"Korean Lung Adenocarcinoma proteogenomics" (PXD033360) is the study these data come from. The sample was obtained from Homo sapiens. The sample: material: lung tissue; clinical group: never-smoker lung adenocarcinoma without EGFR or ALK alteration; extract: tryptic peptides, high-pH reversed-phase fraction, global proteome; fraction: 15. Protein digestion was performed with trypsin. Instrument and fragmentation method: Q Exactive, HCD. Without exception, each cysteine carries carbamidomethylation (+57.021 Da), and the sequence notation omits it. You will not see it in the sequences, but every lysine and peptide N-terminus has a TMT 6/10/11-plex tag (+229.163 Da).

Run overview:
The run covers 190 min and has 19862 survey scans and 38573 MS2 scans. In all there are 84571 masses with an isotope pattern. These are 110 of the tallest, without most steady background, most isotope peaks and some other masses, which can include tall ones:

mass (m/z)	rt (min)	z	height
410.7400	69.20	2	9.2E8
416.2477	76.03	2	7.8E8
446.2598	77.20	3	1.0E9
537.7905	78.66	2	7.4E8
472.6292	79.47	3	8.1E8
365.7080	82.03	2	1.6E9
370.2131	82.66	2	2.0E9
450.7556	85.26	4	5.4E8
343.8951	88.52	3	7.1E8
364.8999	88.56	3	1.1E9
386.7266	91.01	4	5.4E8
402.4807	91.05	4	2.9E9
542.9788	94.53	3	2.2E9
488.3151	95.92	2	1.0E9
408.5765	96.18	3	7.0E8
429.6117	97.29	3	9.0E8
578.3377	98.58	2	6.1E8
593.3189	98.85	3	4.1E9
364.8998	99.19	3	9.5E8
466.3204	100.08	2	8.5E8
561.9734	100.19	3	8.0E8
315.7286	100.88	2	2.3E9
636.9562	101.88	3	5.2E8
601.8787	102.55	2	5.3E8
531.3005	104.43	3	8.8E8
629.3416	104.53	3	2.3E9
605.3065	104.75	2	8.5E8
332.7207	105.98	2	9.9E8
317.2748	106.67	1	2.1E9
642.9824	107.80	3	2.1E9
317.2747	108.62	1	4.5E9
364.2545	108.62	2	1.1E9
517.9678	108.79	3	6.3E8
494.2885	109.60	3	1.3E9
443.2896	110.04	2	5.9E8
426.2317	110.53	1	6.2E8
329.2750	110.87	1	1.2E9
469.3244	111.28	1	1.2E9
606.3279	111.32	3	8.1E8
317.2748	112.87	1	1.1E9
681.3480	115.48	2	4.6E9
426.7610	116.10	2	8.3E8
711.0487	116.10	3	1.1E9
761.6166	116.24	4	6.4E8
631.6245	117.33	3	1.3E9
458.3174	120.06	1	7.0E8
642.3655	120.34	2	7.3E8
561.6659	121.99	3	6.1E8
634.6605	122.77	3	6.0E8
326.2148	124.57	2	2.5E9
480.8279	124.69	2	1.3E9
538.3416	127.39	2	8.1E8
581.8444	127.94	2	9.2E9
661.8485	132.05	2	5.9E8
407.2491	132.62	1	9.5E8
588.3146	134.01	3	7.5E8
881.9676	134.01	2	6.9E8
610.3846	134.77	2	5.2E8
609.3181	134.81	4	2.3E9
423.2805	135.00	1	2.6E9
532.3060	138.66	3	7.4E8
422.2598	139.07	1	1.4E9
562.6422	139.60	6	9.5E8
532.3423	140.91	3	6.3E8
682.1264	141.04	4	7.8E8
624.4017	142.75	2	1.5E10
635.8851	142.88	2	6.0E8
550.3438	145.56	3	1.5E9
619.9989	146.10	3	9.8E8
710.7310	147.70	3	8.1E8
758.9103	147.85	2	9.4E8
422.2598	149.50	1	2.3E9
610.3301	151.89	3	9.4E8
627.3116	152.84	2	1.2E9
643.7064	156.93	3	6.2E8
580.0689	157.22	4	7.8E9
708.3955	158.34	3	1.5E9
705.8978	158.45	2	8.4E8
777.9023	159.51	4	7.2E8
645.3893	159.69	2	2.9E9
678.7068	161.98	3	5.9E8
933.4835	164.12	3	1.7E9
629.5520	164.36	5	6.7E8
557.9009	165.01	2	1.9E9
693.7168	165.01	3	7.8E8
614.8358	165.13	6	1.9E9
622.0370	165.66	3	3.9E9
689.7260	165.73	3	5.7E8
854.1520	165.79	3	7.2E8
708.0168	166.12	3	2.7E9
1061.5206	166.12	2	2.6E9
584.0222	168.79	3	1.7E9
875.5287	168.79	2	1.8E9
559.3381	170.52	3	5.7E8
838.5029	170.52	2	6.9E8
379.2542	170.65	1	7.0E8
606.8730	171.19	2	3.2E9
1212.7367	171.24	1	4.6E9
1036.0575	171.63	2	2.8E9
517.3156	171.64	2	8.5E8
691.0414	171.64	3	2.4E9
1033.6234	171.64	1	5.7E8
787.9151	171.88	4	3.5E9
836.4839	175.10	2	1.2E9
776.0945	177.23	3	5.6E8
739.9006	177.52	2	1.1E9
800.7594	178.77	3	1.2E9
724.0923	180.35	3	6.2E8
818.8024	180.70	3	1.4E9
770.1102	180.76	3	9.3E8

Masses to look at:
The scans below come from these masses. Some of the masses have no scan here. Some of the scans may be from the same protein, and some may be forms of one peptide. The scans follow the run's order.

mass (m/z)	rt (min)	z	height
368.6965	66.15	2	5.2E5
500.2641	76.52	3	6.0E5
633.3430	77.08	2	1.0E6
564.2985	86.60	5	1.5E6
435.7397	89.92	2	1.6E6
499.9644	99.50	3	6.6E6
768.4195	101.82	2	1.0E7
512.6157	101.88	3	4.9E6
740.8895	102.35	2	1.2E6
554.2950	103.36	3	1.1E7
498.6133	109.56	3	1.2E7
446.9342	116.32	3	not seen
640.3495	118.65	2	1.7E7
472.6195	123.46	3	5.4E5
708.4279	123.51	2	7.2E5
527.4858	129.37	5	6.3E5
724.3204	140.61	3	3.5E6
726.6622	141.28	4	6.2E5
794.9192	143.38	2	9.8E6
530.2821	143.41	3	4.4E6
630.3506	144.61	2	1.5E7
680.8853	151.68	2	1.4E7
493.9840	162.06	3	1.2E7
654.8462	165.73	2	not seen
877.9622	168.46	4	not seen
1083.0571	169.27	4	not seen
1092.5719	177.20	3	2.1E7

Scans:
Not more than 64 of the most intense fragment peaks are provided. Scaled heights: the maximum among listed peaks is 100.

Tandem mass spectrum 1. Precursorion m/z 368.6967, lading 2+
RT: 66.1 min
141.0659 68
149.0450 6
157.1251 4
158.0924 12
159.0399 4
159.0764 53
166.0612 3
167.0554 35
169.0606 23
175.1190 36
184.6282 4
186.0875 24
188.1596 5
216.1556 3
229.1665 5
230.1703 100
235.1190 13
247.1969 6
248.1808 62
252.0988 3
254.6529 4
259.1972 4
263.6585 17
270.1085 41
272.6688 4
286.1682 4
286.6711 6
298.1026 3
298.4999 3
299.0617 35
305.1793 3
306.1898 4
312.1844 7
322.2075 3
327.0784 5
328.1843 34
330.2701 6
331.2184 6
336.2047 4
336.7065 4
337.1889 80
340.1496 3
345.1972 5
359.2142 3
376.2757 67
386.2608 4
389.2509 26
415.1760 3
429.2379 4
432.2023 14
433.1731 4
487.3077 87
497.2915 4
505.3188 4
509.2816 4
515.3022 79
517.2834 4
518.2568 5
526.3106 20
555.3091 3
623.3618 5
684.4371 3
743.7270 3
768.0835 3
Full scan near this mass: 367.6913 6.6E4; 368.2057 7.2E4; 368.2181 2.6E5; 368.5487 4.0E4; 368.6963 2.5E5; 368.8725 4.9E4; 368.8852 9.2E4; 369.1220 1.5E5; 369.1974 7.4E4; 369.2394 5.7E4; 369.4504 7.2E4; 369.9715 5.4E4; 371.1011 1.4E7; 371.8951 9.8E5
Match: no peptide assigned

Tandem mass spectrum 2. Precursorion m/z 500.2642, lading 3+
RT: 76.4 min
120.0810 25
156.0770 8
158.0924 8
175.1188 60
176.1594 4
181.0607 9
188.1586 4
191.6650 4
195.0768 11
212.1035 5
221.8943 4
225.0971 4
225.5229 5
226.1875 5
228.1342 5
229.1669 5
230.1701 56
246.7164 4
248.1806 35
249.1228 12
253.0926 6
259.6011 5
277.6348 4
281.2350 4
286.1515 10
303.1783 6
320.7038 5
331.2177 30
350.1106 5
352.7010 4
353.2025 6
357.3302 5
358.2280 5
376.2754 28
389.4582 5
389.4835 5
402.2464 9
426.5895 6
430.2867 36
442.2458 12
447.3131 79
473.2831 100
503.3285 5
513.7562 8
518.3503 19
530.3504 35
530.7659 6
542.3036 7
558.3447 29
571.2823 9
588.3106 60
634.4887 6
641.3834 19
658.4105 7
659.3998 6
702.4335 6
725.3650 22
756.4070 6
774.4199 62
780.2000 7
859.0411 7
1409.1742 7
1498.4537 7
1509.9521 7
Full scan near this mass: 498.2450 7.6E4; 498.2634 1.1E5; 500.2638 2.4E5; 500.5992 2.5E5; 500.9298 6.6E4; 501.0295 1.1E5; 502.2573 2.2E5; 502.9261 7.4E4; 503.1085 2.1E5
Match: TVQTDHN(deam)AVQR (prob. 99%)
From: AP-1 complex subunit gamma-1 (AP1G1, O43747)
Explained peaks: {"y1": 175.1188, "y2": 303.1783, "y3": 402.2464, "y4": 473.2831, "y5": 588.3106, "y6": 725.3650, "b1": 331.2177, "b2": 430.2867, "b3": 558.3447, "b5": 774.4199, "b7++": 513.7562, "y1-NH3": 158.0924, "y2-NH3": 286.1515, "y5-NH3": 571.2823, "b4-H2O": 641.3834, "b5-H2O": 756.4070, "a3": 530.3504, "DH-CO internal": 225.0971, "VQ internal": 228.1342, "DH internal": 253.0926, "tag ion": 230.1701}

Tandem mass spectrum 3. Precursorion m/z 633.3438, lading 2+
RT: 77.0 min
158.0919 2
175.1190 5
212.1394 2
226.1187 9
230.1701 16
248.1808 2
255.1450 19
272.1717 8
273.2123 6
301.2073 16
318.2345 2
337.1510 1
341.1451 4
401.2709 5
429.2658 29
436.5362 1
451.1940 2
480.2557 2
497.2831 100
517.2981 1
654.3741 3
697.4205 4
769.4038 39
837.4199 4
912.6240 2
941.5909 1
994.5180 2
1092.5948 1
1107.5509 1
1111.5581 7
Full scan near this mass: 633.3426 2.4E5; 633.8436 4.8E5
Match: AQPQDPQPR (prob. 99%)
From: Plexin-B3 (PLXNB3, Q9ULL4)
Explained peaks: {"y1": 175.1190, "y2": 272.1717, "y4": 497.2831, "y7": 837.4199, "b1": 301.2073, "b2": 429.2658, "b4": 654.3741, "b5": 769.4038, "b7": 994.5180, "y1-NH3": 158.0919, "y2-NH3": 255.1450, "y4-NH3": 480.2557, "a1": 273.2123, "a2": 401.2709, "QP internal": 226.1187, "PQD internal": 341.1451, "tag ion": 230.1701}

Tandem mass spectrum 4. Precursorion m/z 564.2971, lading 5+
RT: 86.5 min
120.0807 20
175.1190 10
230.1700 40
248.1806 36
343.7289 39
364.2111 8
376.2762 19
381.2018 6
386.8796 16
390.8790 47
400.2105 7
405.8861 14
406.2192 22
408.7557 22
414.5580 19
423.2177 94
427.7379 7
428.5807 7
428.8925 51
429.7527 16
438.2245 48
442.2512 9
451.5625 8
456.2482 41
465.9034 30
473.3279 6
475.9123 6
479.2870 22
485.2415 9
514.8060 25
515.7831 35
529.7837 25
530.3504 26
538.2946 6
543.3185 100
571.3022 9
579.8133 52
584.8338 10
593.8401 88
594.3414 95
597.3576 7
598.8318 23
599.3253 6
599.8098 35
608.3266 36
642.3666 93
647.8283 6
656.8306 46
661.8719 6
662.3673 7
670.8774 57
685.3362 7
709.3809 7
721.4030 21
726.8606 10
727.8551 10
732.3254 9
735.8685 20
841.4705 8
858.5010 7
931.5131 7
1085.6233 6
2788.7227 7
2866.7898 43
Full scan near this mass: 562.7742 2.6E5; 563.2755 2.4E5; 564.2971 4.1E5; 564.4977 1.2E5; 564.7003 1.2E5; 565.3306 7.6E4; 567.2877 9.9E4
Match: GPRGEQGFM(ox)GNTGPTGAVGDRGPK (prob. 99%)
From: Collagen alpha-2(IV) chain (COL4A2, P08572)
Explained peaks: {"y1": 376.2762, "y2": 473.3279, "y3": 530.3504, "y4++": 343.7289, "y6": 858.5010, "y6++": 429.7527, "y7++": 479.2870, "y8++": 514.8060, "y9": 1085.6233, "y9++": 543.3185, "y10++": 593.8401, "y11++": 642.3666, "y11+++": 428.5807, "y12++": 670.8774, "y13++": 721.4030, "y15+++": 538.2946, "b6++": 427.7379, "b7++": 456.2482, "b8++": 529.7837, "y6-NH3": 841.4705, "y10-H2O++": 584.8338, "y12-H2O++": 661.8719, "y12-NH3++": 662.3673, "b5-NH3": 709.3809, "F immonium": 120.0807, "tag ion": 230.1700, "y10++ M+1": 594.3414}

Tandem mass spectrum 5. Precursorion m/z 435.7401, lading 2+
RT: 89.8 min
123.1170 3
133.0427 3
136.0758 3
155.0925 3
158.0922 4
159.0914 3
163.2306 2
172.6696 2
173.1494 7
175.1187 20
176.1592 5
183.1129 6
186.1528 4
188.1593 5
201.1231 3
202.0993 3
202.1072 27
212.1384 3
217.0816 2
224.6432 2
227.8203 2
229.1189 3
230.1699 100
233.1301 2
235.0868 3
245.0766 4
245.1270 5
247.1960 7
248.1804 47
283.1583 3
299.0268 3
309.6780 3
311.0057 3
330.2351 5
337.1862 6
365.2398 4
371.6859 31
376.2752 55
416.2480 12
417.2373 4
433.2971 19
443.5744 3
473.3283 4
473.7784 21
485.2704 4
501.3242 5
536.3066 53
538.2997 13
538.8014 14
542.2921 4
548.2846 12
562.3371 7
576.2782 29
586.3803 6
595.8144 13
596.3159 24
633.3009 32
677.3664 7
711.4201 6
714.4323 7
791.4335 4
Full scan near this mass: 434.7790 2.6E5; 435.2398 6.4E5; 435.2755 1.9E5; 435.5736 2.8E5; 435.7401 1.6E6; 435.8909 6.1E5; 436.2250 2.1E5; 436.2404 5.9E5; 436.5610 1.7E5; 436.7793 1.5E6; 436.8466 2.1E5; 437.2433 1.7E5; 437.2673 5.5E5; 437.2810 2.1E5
Match: not identified

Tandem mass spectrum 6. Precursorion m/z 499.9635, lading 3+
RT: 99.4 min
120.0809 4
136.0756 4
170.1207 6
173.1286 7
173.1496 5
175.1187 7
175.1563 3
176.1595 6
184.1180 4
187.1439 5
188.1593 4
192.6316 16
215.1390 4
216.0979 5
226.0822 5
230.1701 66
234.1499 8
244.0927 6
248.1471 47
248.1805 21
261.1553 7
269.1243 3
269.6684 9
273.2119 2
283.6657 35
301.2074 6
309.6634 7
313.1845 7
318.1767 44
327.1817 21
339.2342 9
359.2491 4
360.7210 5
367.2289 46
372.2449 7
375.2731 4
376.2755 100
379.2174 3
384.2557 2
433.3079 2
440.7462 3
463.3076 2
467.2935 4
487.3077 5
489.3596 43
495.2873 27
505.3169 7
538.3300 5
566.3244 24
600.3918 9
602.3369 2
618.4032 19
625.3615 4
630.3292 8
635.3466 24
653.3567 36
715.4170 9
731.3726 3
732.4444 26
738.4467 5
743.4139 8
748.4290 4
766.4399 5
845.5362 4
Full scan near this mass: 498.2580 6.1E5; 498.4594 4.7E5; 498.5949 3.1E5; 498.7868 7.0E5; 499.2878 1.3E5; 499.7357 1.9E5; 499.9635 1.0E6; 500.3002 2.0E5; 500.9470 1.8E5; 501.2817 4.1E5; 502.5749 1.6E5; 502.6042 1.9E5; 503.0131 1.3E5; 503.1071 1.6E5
Match: HQASINELK (prob. 99%)
From: Band 4.1-like protein 1 (EPB41L1, Q9H4G0)
Explained peaks: {"y1": 376.2755, "y2": 489.3596, "y3": 618.4032, "y4": 732.4444, "y5": 845.5362, "b1": 367.2289, "b1++": 184.1180, "b2": 495.2873, "b2++": 248.1471, "b3": 566.3244, "b3++": 283.6657, "b4": 653.3567, "b4++": 327.1817, "b5": 766.4399, "b6++": 440.7462, "y1-NH3": 359.2491, "y3-H2O": 600.3918, "y4-NH3": 715.4170, "b4-H2O": 635.3466, "b4-H2O++": 318.1767, "b5-H2O": 748.4290, "a1": 339.2342, "a2": 467.2935, "a3": 538.3300, "a4": 625.3615, "a5": 738.4467, "NE-CO internal": 216.0979, "NE-H2O internal": 226.0822, "NE internal": 244.0927, "tag ion": 230.1701}

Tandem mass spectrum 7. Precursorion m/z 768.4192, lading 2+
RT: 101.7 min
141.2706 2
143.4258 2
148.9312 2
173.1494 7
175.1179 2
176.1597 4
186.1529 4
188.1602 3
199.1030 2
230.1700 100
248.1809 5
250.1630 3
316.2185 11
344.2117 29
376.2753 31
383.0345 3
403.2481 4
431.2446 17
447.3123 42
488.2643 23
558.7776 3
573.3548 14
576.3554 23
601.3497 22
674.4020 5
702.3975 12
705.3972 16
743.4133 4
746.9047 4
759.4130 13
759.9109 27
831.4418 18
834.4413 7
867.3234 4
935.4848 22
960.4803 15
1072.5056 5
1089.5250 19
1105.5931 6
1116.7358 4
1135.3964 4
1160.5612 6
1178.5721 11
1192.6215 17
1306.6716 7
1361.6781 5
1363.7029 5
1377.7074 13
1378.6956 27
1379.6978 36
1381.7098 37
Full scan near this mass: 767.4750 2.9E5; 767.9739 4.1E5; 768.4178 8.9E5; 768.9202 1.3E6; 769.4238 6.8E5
Match: NSGLTEEEAK (prob. 99%)
From: Complement component C6 (C6, P13671)
Explained peaks: {"y1": 376.2753, "y2": 447.3123, "y3": 576.3554, "y4": 705.3972, "y5": 834.4413, "y6": 935.4848, "y8": 1105.5931, "y9": 1192.6215, "b1": 344.2117, "b2": 431.2446, "b3": 488.2643, "b4": 601.3497, "b5": 702.3975, "b6": 831.4418, "b7": 960.4803, "b8": 1089.5250, "b9": 1160.5612, "b8-NH3": 1072.5056, "a1": 316.2185, "a2": 403.2481, "a4": 573.3548, "a5": 674.4020, "precursor-H2O++": 759.4130, "precursor-NH3++": 759.9109, "tag ion": 230.1700}

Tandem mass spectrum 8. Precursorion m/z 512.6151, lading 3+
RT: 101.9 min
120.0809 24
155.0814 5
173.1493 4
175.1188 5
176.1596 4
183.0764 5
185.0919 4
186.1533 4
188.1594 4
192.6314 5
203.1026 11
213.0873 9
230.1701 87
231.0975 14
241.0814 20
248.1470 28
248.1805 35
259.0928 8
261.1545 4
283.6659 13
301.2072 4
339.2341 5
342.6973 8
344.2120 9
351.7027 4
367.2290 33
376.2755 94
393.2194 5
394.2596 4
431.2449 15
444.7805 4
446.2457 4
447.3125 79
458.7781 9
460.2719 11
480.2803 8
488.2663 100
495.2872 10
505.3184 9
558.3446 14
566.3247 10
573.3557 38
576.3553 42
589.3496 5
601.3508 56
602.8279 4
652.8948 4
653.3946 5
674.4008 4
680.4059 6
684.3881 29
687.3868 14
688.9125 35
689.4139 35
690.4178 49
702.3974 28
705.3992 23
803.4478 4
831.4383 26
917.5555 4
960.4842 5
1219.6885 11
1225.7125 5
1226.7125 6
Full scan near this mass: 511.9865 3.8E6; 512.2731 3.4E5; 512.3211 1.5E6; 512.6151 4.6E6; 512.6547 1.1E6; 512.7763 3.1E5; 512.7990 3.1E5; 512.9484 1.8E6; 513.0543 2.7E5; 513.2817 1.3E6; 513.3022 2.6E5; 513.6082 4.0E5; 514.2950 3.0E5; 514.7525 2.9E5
Same neutral mass as scan 7, in a different charge state and at about the same time. Recurring here: scan 7's b4, b5, b6, b7, y1, y2, y3 and y4.
Match: NSGLTEEEAK (prob. 99%)
From: Complement component C6 (C6, P13671)
Explained peaks: {"y1": 376.2755, "y2": 447.3125, "y3": 576.3553, "y4": 705.3992, "b1": 344.2120, "b2": 431.2449, "b3": 488.2663, "b4": 601.3508, "b5": 702.3974, "b6": 831.4383, "b7": 960.4842, "y3-H2O": 558.3446, "y4-H2O": 687.3868, "b5-H2O": 684.3881, "a3": 460.2719, "a4": 573.3557, "a5": 674.4008, "a6": 803.4478, "TE-CO internal": 203.1026, "TE-H2O internal": 213.0873, "TE internal": 231.0975, "EE-H2O internal": 241.0814, "EE internal": 259.0928, "tag ion": 230.1701}

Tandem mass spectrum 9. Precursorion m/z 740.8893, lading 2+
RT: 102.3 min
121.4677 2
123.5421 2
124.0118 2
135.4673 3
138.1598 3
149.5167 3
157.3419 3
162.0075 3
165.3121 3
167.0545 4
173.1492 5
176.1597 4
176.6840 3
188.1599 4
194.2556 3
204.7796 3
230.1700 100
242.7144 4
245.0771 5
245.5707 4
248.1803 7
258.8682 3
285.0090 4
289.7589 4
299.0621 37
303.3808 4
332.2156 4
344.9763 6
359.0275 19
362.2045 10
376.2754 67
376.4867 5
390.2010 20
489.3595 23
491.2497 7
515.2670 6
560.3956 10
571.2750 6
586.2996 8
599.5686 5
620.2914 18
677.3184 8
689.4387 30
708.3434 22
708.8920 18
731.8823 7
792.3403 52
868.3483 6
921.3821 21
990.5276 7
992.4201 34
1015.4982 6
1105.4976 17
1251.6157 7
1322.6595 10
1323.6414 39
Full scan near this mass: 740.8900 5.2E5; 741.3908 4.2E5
Match: CTEGDEAIK (prob. 99%)
From: Collagen alpha-2(IV) chain (COL4A2, P08572)
Explained peaks: {"y1": 376.2754, "y2": 489.3595, "y3": 560.3956, "y4": 689.4387, "y7": 990.5276, "b1": 390.2010, "b2": 491.2497, "b3": 620.2914, "b4": 677.3184, "b5": 792.3403, "b6": 921.3821, "b7": 992.4201, "b8": 1105.4976, "a1": 362.2045, "precursor-H2O++": 731.8823, "DE internal": 245.0771, "tag ion": 230.1700}

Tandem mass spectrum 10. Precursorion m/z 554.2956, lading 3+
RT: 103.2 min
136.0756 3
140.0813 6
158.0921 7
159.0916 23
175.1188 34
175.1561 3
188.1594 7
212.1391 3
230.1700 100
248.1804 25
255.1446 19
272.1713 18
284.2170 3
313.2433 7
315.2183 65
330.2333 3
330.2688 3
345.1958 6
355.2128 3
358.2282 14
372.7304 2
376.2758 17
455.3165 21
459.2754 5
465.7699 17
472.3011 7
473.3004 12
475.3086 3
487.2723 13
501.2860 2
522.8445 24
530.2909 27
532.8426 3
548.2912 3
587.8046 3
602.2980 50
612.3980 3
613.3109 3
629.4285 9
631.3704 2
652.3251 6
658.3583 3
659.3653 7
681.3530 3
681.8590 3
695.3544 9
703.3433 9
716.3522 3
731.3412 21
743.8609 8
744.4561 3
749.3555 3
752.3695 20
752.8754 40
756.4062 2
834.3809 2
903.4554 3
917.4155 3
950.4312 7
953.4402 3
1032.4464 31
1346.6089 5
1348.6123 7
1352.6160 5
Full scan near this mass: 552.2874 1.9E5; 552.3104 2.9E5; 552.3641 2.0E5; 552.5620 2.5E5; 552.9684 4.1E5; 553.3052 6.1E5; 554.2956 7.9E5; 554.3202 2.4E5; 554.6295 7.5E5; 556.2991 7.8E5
Match: QEDEWDKPR (prob. 99%)
From: Prolyl 4-hydroxylase subunit alpha-1 (P4HA1, P13674)
Explained peaks: {"y1": 175.1188, "y2": 272.1713, "y3": 629.4285, "y3++": 315.2183, "y4": 744.4561, "y4++": 372.7304, "y5++": 465.7699, "y6++": 530.2909, "y7++": 587.8046, "y8++": 652.3251, "b1": 358.2282, "b2": 487.2723, "b3": 602.2980, "b4": 731.3412, "b5": 917.4155, "b6": 1032.4464, "b7++": 695.3544, "y1-NH3": 158.0921, "y2-NH3": 255.1446, "y3-NH3": 612.3980, "a1": 330.2333, "a2": 459.2754, "a4": 703.3433, "precursor-H2O+++": 548.2912, "KP internal": 455.3165, "W immonium": 159.0916, "tag ion": 230.1700}

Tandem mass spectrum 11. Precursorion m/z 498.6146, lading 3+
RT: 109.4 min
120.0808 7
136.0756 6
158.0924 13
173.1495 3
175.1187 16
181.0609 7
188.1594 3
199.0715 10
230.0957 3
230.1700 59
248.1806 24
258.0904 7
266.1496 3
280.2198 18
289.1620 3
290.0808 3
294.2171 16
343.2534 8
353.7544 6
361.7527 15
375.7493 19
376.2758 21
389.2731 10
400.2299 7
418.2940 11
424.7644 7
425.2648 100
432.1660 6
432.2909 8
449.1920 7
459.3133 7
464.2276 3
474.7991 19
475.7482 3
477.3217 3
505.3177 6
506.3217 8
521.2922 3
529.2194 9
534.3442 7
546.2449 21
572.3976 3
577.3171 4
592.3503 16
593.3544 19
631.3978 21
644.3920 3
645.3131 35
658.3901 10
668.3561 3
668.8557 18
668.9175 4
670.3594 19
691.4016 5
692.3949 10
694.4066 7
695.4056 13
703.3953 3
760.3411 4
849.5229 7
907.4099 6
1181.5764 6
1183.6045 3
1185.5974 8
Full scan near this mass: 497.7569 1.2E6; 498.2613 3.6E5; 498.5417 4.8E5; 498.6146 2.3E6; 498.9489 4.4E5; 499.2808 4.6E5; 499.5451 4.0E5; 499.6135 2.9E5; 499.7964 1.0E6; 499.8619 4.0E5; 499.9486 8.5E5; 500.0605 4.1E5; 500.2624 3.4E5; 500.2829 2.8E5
Match: KFDVPCGGR (prob. 99%)
From: Collagen alpha-2(IV) chain (COL4A2, P08572)
Explained peaks: {"y1": 175.1187, "y3": 289.1620, "y4": 449.1920, "y5": 546.2449, "y6": 645.3131, "y7": 760.3411, "y8": 907.4099, "b1++": 294.2171, "b3": 849.5229, "b3++": 425.2648, "b4++": 474.7991, "y1-NH3": 158.0924, "y4-NH3": 432.1660, "y5-NH3": 529.2194, "F immonium": 120.0808, "tag ion": 230.1700}

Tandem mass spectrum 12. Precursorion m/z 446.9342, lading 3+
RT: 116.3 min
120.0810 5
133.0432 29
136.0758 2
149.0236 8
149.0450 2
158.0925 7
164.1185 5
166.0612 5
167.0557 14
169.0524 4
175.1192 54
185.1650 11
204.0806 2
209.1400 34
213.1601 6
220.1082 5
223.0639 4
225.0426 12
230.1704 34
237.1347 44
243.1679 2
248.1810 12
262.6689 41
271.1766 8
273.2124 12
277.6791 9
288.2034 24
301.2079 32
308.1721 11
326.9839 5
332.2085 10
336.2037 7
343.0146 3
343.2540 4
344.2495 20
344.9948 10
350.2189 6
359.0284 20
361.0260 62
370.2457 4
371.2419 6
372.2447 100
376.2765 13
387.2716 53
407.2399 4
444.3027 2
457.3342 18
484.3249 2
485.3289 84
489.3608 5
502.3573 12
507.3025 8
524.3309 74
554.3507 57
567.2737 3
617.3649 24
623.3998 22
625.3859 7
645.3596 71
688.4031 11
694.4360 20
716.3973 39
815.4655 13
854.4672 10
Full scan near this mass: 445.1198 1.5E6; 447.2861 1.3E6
Match: AALCAVHVIR (prob. 99%)
From: AP-1 complex subunit gamma-1 (AP1G1, O43747)
Explained peaks: {"y1": 175.1192, "y2": 288.2034, "y3": 387.2716, "y4": 524.3309, "y4++": 262.6689, "y5": 623.3998, "y6": 694.4360, "y7": 854.4672, "b1": 301.2079, "b2": 372.2447, "b3": 485.3289, "b4": 645.3596, "b5": 716.3973, "b6": 815.4655, "y1-NH3": 158.0925, "y2-NH3": 271.1766, "y3-NH3": 370.2457, "y4-NH3": 507.3025, "a1": 273.2124, "a2": 344.2495, "a3": 457.3342, "a4": 617.3649, "a5": 688.4031, "VI-CO internal": 185.1650, "VH-CO internal": 209.1400, "VI internal": 213.1601, "VH internal": 237.1347, "AVH internal": 308.1721, "VHV internal": 336.2037, "HVI internal": 350.2189, "AVHV internal": 407.2399, "C(cam) immonium": 133.0432, "tag ion": 230.1704}

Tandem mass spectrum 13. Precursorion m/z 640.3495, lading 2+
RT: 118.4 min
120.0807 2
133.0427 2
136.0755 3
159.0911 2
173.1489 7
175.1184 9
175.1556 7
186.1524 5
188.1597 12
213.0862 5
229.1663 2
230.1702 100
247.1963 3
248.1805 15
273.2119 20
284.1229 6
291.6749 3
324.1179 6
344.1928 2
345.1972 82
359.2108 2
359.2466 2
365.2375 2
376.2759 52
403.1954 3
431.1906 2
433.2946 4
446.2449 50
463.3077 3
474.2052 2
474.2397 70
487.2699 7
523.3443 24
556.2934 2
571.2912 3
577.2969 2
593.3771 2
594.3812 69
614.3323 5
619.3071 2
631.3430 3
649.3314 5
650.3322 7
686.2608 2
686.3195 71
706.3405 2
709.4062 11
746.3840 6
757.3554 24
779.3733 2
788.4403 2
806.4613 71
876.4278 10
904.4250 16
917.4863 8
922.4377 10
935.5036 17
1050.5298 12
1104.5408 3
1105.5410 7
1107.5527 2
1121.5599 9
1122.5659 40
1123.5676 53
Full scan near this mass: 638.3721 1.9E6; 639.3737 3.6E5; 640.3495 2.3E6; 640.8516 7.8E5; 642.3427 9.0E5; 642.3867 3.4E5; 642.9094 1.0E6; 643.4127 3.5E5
Match: DEPDAFK (prob. 99%)
From: Prolyl 4-hydroxylase subunit alpha-1 (P4HA1, P13674)
Explained peaks: {"y1": 376.2759, "y2": 523.3443, "y3": 594.3812, "y4": 709.4062, "y5": 806.4613, "y6": 935.5036, "b1": 345.1972, "b2": 474.2397, "b3": 571.2912, "b4": 686.3195, "b5": 757.3554, "b6": 904.4250, "y1-NH3": 359.2466, "y6-H2O": 917.4863, "a2": 446.2449, "a6": 876.4278, "precursor-H2O++": 631.3430, "PD internal": 213.0862, "PDA internal": 284.1229, "PDAF internal": 431.1906, "F immonium": 120.0807, "tag ion": 230.1702}

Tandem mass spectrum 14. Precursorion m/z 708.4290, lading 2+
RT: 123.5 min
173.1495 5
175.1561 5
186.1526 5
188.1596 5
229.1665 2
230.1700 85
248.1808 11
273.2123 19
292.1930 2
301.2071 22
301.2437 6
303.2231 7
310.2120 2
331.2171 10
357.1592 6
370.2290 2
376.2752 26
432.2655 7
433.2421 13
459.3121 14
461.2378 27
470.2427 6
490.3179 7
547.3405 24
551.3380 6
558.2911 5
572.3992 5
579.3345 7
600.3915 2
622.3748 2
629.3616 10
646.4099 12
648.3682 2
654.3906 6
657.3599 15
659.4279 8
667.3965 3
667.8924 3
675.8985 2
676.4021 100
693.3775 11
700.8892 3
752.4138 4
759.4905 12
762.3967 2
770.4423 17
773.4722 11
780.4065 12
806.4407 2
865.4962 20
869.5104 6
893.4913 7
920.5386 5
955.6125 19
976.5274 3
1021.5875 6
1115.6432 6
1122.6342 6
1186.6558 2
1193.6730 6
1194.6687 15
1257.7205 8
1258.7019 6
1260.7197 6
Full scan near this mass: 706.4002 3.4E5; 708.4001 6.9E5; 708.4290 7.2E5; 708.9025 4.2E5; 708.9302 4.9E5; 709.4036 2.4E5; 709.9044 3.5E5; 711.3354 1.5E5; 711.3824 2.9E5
Match: ACPVLVGNK (prob. 99%)
From: Prolyl 4-hydroxylase subunit alpha-1 (P4HA1, P13674)
Explained peaks: {"y1": 376.2752, "y2": 490.3179, "y3": 547.3405, "y4": 646.4099, "y5": 759.4905, "y7": 955.6125, "y8": 1115.6432, "b1": 301.2071, "b2": 461.2378, "b3": 558.2911, "b4": 657.3599, "b5": 770.4423, "b6": 869.5104, "a1": 273.2123, "a2": 433.2421, "a4": 629.3616, "PVL internal": 310.2120, "CPV internal": 357.1592, "CPVL internal": 470.2427, "tag ion": 230.1700}

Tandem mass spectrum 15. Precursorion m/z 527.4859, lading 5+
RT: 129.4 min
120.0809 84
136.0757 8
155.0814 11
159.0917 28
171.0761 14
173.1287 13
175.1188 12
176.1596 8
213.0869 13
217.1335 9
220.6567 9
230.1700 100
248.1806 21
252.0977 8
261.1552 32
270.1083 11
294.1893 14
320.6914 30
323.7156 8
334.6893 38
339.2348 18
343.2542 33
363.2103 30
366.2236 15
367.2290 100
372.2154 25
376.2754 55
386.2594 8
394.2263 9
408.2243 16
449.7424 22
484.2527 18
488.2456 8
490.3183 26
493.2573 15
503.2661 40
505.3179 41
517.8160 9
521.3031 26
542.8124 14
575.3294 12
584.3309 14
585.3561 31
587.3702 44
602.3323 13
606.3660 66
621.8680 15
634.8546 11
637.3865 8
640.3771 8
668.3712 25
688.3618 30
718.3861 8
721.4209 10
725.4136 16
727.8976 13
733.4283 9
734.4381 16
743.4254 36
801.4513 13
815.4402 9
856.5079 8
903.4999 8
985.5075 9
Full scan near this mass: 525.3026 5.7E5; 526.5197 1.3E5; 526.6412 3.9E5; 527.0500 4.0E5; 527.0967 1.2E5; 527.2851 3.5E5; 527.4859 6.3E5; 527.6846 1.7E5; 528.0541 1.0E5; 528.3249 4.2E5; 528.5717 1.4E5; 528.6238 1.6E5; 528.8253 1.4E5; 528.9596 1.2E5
Match: HPGFFTSIGQM(ox)TDLIHTEK (prob. 90%)
From: Prolyl 4-hydroxylase subunit alpha-1 (P4HA1, P13674)
Explained peaks: {"y1": 376.2754, "y2": 505.3179, "y3": 606.3660, "y4": 743.4254, "y4++": 372.2154, "y5": 856.5079, "y7++": 542.8124, "b1": 367.2290, "b3": 521.3031, "b3++": 261.1552, "b4": 668.3712, "b4++": 334.6893, "b5": 815.4402, "b5++": 408.2243, "y4-H2O": 725.4136, "y4-H2O++": 363.2103, "y8-H2O++": 584.3309, "b6-H2O++": 449.7424, "b7-H2O": 985.5075, "b7-H2O++": 493.2573, "a1": 339.2348, "a4": 640.3771, "PG internal": 155.0814, "F immonium": 120.0809, "tag ion": 230.1700}

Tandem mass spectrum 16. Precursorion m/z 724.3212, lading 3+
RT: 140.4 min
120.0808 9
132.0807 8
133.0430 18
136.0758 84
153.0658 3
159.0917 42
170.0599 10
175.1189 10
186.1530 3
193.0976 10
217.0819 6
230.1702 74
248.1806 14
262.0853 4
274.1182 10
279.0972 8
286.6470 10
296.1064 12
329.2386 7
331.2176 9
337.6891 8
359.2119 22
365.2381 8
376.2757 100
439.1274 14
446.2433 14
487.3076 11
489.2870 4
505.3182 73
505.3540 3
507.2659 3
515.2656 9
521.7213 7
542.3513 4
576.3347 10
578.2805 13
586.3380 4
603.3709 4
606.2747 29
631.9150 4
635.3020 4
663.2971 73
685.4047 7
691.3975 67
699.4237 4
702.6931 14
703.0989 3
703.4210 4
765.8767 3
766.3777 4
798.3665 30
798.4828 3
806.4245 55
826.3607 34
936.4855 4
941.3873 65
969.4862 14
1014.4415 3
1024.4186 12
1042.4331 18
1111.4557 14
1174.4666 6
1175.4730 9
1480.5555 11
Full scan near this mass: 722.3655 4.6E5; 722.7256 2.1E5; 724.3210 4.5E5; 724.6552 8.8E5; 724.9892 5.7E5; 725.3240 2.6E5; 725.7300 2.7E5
Match: ESCGYDTCYDWEK (prob. 99%)
From: Complement component C6 (C6, P13671)
Explained peaks: {"y1": 376.2757, "y2": 505.3182, "y3": 691.3975, "y4": 806.4245, "y5": 969.4862, "b1": 359.2119, "b2": 446.2433, "b3": 606.2747, "b4": 663.2971, "b5": 826.3607, "b6": 941.3873, "b7": 1042.4331, "b10": 1480.5555, "y2-H2O": 487.3076, "y3-NH3++": 337.6891, "b7-H2O": 1024.4186, "a1": 331.2176, "a3": 578.2805, "a4": 635.3020, "a5": 798.3665, "a7": 1014.4415, "DT internal": 217.0819, "TC internal": 262.0853, "YD internal": 279.0972, "CYD internal": 439.1274, "C(cam) immonium": 133.0430, "Y immonium": 136.0758, "W immonium": 159.0917, "tag ion": 230.1702}

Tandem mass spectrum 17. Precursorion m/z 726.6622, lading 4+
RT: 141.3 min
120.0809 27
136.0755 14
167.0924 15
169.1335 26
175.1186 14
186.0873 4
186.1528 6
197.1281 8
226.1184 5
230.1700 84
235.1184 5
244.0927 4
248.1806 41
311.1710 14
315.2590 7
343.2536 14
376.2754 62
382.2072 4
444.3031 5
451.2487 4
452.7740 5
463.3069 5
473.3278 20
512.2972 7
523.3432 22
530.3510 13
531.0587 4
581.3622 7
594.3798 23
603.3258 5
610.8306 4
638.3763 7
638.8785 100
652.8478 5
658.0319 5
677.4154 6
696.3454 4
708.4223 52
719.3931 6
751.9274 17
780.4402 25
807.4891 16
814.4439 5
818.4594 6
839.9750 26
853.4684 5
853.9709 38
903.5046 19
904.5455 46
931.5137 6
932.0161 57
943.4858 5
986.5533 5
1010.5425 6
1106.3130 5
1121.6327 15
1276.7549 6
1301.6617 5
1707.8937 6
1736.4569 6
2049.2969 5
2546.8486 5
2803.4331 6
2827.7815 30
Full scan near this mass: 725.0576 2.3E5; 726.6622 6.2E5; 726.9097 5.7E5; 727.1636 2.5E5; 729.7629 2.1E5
Match: LTSTATKDPEGFVGHPVNAFK (prob. 99%)
From: Prolyl 4-hydroxylase subunit alpha-1 (P4HA1, P13674)
Explained peaks: {"y1": 376.2754, "y2": 523.3432, "y3": 594.3798, "y4": 708.4223, "y5": 807.4891, "y6": 904.5455, "y6++": 452.7740, "y13++": 814.4439, "b1": 343.2536, "b2": 444.3031, "b7++": 581.3622, "b8": 1276.7549, "b8++": 638.8785, "b10++": 751.9274, "b11++": 780.4402, "b12++": 853.9709, "b13++": 903.5046, "b14++": 932.0161, "a1": 315.2590, "PV-CO internal": 169.1335, "NA internal": 186.0873, "PV internal": 197.1281, "HP internal": 235.1184, "PVN internal": 311.1710, "PVNA internal": 382.2072, "ATK internal": 530.3510, "F immonium": 120.0809, "tag ion": 230.1700}

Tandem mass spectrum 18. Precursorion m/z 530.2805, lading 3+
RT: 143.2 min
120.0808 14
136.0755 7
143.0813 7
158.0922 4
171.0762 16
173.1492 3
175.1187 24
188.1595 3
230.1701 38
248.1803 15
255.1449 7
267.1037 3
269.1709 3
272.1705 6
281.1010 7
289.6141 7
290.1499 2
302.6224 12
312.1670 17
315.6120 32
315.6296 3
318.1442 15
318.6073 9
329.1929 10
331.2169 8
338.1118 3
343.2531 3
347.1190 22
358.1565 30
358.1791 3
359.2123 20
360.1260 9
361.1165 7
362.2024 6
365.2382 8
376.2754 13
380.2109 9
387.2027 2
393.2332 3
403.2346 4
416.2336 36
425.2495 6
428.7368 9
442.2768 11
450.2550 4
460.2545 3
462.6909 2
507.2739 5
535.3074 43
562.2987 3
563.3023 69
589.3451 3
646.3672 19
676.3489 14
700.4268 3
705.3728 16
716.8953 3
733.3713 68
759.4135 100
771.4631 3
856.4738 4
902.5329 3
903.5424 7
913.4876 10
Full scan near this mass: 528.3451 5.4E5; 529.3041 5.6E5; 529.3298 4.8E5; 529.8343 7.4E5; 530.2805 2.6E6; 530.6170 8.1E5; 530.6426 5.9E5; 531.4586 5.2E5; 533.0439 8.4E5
Match: EGFP(ox)GPP(ox)GFIGPR (prob. 90%)
From: Collagen alpha-2(IV) chain (COL4A2, P08572)
Explained peaks: {"y1": 175.1187, "y2": 272.1705, "y3": 329.1929, "y4": 442.2768, "y5": 589.3451, "y6": 646.3672, "y7": 759.4135, "y7++": 380.2109, "y8": 856.4738, "y8++": 428.7368, "y9": 913.4876, "b1": 359.2123, "b2": 416.2336, "b3": 563.3023, "b4": 676.3489, "b5": 733.3713, "y1-NH3": 158.0922, "y2-NH3": 255.1449, "y3-NH3": 312.1670, "y4-NH3": 425.2495, "a1": 331.2169, "a3": 535.3074, "a5": 705.3728, "P(ox)G-CO internal": 143.0813, "P(ox)G internal": 171.0762, "GFP(ox) internal": 318.1442, "F immonium": 120.0808, "tag ion": 230.1701}

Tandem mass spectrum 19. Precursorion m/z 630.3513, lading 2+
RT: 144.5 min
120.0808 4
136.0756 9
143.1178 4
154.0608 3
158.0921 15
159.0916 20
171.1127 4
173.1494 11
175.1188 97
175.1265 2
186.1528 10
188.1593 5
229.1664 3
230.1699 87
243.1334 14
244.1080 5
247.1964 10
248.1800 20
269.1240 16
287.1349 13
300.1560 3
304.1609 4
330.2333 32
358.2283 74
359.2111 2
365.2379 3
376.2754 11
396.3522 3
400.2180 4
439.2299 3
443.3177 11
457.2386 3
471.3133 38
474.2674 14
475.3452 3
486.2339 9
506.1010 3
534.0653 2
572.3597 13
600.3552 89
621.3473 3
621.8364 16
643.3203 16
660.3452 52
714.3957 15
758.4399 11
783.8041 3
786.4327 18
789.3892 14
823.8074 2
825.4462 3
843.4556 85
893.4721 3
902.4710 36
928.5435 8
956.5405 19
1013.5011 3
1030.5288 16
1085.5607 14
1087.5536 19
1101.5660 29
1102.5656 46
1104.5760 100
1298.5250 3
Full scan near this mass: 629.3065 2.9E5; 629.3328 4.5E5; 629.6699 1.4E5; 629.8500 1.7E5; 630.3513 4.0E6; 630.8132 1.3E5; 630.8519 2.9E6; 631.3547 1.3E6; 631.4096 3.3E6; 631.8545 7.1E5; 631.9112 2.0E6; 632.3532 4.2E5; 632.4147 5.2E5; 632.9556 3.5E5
Match: QLEWGLER (prob. 99%)
From: Complement component C6 (C6, P13671)
Explained peaks: {"y1": 175.1188, "y2": 304.1609, "y4": 474.2674, "y5": 660.3452, "y6": 789.3892, "y7": 902.4710, "b1": 358.2283, "b2": 471.3133, "b3": 600.3552, "b4": 786.4327, "b5": 843.4556, "b6": 956.5405, "y1-NH3": 158.0921, "y2-NH3": 287.1349, "y3-NH3": 400.2180, "y4-NH3": 457.2386, "y5-NH3": 643.3203, "b5-H2O": 825.4462, "a1": 330.2333, "a2": 443.3177, "a3": 572.3597, "a4": 758.4399, "a6": 928.5435, "precursor-H2O++": 621.3473, "precursor-NH3++": 621.8364, "GL-CO internal": 143.1178, "GL internal": 171.1127, "LE internal": 243.1334, "WG internal": 244.1080, "GLE internal": 300.1560, "LEWG internal": 486.2339, "W immonium": 159.0916, "tag ion": 230.1699}

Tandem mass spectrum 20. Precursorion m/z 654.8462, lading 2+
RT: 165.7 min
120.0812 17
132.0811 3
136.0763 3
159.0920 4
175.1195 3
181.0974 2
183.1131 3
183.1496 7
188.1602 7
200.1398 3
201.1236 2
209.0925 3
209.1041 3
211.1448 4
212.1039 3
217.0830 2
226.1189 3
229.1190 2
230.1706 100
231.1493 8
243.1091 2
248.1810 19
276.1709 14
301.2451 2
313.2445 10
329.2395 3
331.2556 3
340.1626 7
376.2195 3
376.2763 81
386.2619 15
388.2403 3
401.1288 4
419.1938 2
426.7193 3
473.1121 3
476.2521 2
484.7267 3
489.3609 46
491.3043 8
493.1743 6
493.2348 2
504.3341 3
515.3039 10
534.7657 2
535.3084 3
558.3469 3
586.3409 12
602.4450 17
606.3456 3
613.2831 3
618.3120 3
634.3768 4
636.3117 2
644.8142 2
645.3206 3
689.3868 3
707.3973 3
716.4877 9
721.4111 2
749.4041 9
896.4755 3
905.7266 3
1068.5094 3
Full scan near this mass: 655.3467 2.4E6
Match: unknown

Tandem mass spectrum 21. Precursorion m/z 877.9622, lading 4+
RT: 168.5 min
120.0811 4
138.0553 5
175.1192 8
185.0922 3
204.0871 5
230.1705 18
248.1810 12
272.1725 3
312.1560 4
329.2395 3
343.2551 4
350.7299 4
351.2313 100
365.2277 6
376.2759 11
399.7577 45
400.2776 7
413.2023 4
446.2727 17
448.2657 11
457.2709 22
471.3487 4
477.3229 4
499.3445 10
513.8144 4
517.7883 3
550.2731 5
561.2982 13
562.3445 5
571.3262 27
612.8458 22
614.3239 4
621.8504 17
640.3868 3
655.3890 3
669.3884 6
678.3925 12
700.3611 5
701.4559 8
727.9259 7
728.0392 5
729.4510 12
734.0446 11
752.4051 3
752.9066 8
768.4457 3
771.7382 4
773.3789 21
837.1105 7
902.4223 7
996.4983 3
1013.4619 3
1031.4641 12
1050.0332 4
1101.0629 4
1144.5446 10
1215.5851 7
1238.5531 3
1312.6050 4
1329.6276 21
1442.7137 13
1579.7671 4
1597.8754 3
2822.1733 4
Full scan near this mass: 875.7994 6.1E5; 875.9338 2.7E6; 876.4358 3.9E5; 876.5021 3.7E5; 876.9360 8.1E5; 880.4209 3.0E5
Match: none found

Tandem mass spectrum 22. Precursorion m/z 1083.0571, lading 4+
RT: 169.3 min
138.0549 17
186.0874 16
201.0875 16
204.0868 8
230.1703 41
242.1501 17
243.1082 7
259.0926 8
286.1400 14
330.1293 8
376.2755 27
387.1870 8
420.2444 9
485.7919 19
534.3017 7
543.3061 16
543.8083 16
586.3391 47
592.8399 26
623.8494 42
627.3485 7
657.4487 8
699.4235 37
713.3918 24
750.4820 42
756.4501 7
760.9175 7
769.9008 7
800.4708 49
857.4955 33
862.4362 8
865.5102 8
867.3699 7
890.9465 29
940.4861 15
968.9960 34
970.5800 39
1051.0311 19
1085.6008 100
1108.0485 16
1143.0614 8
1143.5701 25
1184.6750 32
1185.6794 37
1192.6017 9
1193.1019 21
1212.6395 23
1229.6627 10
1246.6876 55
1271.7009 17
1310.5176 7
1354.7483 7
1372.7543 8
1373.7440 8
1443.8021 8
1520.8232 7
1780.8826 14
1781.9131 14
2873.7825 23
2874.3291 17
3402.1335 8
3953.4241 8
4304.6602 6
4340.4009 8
Match: IQDLTGLDVSTAEELQVANYGVGGQYEPHFDFARK as its M+3 isotope (prob. 55%); or IQDLTGLDVSTAEELQVAN(deam)YGVGGQYEPHFDFARK as its M+2 isotope (prob. 40%); or IQDLTGLDVSTAEELQ(deam)VANYGVGGQYEPHFDFARK as its M+2 isotope (prob. 5%)
Either deamidation, or the instrument picked a heavier isotope.
From: Prolyl 4-hydroxylase subunit alpha-1 (P4HA1, P13674)
Explained peaks, assuming the first: {"y1": 376.2755, "y4": 750.4820, "y5": 865.5102, "y8": 1246.6876, "y8++": 623.8494, "y10++": 769.9008, "y12++": 862.4362, "y13": 1780.8826, "y13++": 890.9465, "y14++": 940.4861, "y15++": 968.9960, "y18++": 1143.0614, "y19++": 1192.6017, "b3": 586.3391, "b4": 699.4235, "b5": 800.4708, "b6": 857.4955, "b7": 970.5800, "b8": 1085.6008, "b9": 1184.6750, "b10": 1271.7009, "b11": 1372.7543, "b12": 1443.8021, "y8-NH3": 1229.6627, "b11-H2O": 1354.7483, "AN internal": 186.0874, "AE internal": 201.0875, "LQ internal": 242.1501, "GGQ internal": 243.1082, "EE internal": 259.0926, "GLD internal": 286.1400, "AEE internal": 330.1293, "DLTG internal": 387.1870, "tag ion": 230.1703, "y18++ M+1": 1143.5701, "b9 M+1": 1185.6794, "y19++ M+1": 1193.1019}

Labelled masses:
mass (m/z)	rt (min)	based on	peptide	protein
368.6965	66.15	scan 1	not assigned	-
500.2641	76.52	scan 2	TVQTDHN(deam)AVQR	AP1G1
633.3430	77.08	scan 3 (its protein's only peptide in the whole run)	AQPQDPQPR	PLXNB3 (rests on one peptide)
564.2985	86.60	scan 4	GPRGEQGFM(ox)GNTGPTGAVGDRGPK	COL4A2
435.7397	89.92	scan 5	not assigned	-
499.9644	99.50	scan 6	HQASINELK	EPB41L1
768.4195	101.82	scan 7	NSGLTEEEAK	C6
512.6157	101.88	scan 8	NSGLTEEEAK	C6
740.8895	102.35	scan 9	CTEGDEAIK	COL4A2
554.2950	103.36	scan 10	QEDEWDKPR	P4HA1
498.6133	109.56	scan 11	KFDVPCGGR	COL4A2
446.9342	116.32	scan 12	AALCAVHVIR	AP1G1
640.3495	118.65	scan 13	DEPDAFK	P4HA1
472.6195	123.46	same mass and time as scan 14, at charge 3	ACPVLVGNK	P4HA1
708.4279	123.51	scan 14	ACPVLVGNK	P4HA1
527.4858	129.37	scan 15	HPGFFTSIGQM(ox)TDLIHTEK	P4HA1
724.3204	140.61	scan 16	ESCGYDTCYDWEK	C6
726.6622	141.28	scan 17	LTSTATKDPEGFVGHPVNAFK	P4HA1
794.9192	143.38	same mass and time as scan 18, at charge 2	EGFP(ox)GPP(ox)GFIGPR	COL4A2
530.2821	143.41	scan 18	EGFP(ox)GPP(ox)GFIGPR	COL4A2
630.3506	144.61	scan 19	QLEWGLER	C6
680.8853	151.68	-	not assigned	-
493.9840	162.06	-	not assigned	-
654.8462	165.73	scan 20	not assigned	-
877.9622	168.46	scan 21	not assigned	-
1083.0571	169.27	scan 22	IQDLTGLDVSTAEELQVANYGVGGQYEPHFDFARK as its M+3 isotope (uncertain)	P4HA1
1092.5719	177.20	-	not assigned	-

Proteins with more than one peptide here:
- Scans 2 and 12: 2 peptides of AP-1 complex subunit gamma-1 (AP1G1, O43747). These scans cover residues 157-166 and 335-345 of its 822 residues.
- Scans 4, 9, 11 and 18: 4 peptides of Collagen alpha-2(IV) chain (COL4A2, P08572). These scans cover residues 37-45, 485-493, 728-740 and 1347-1370 of its 1712 residues.
- Scans 7, 8, 16 and 19: 3 peptides of Complement component C6 (C6, P13671). These scans cover residues 388-397, 842-849 and 860-872 of its 934 residues.
- Scans 10, 13, 14, 15, 17 and 22: 6 peptides of Prolyl 4-hydroxylase subunit alpha-1 (P4HA1, P13674). These scans cover residues 18-36, 66-86, 328-336, 401-442 and 502-510 of its 534 residues.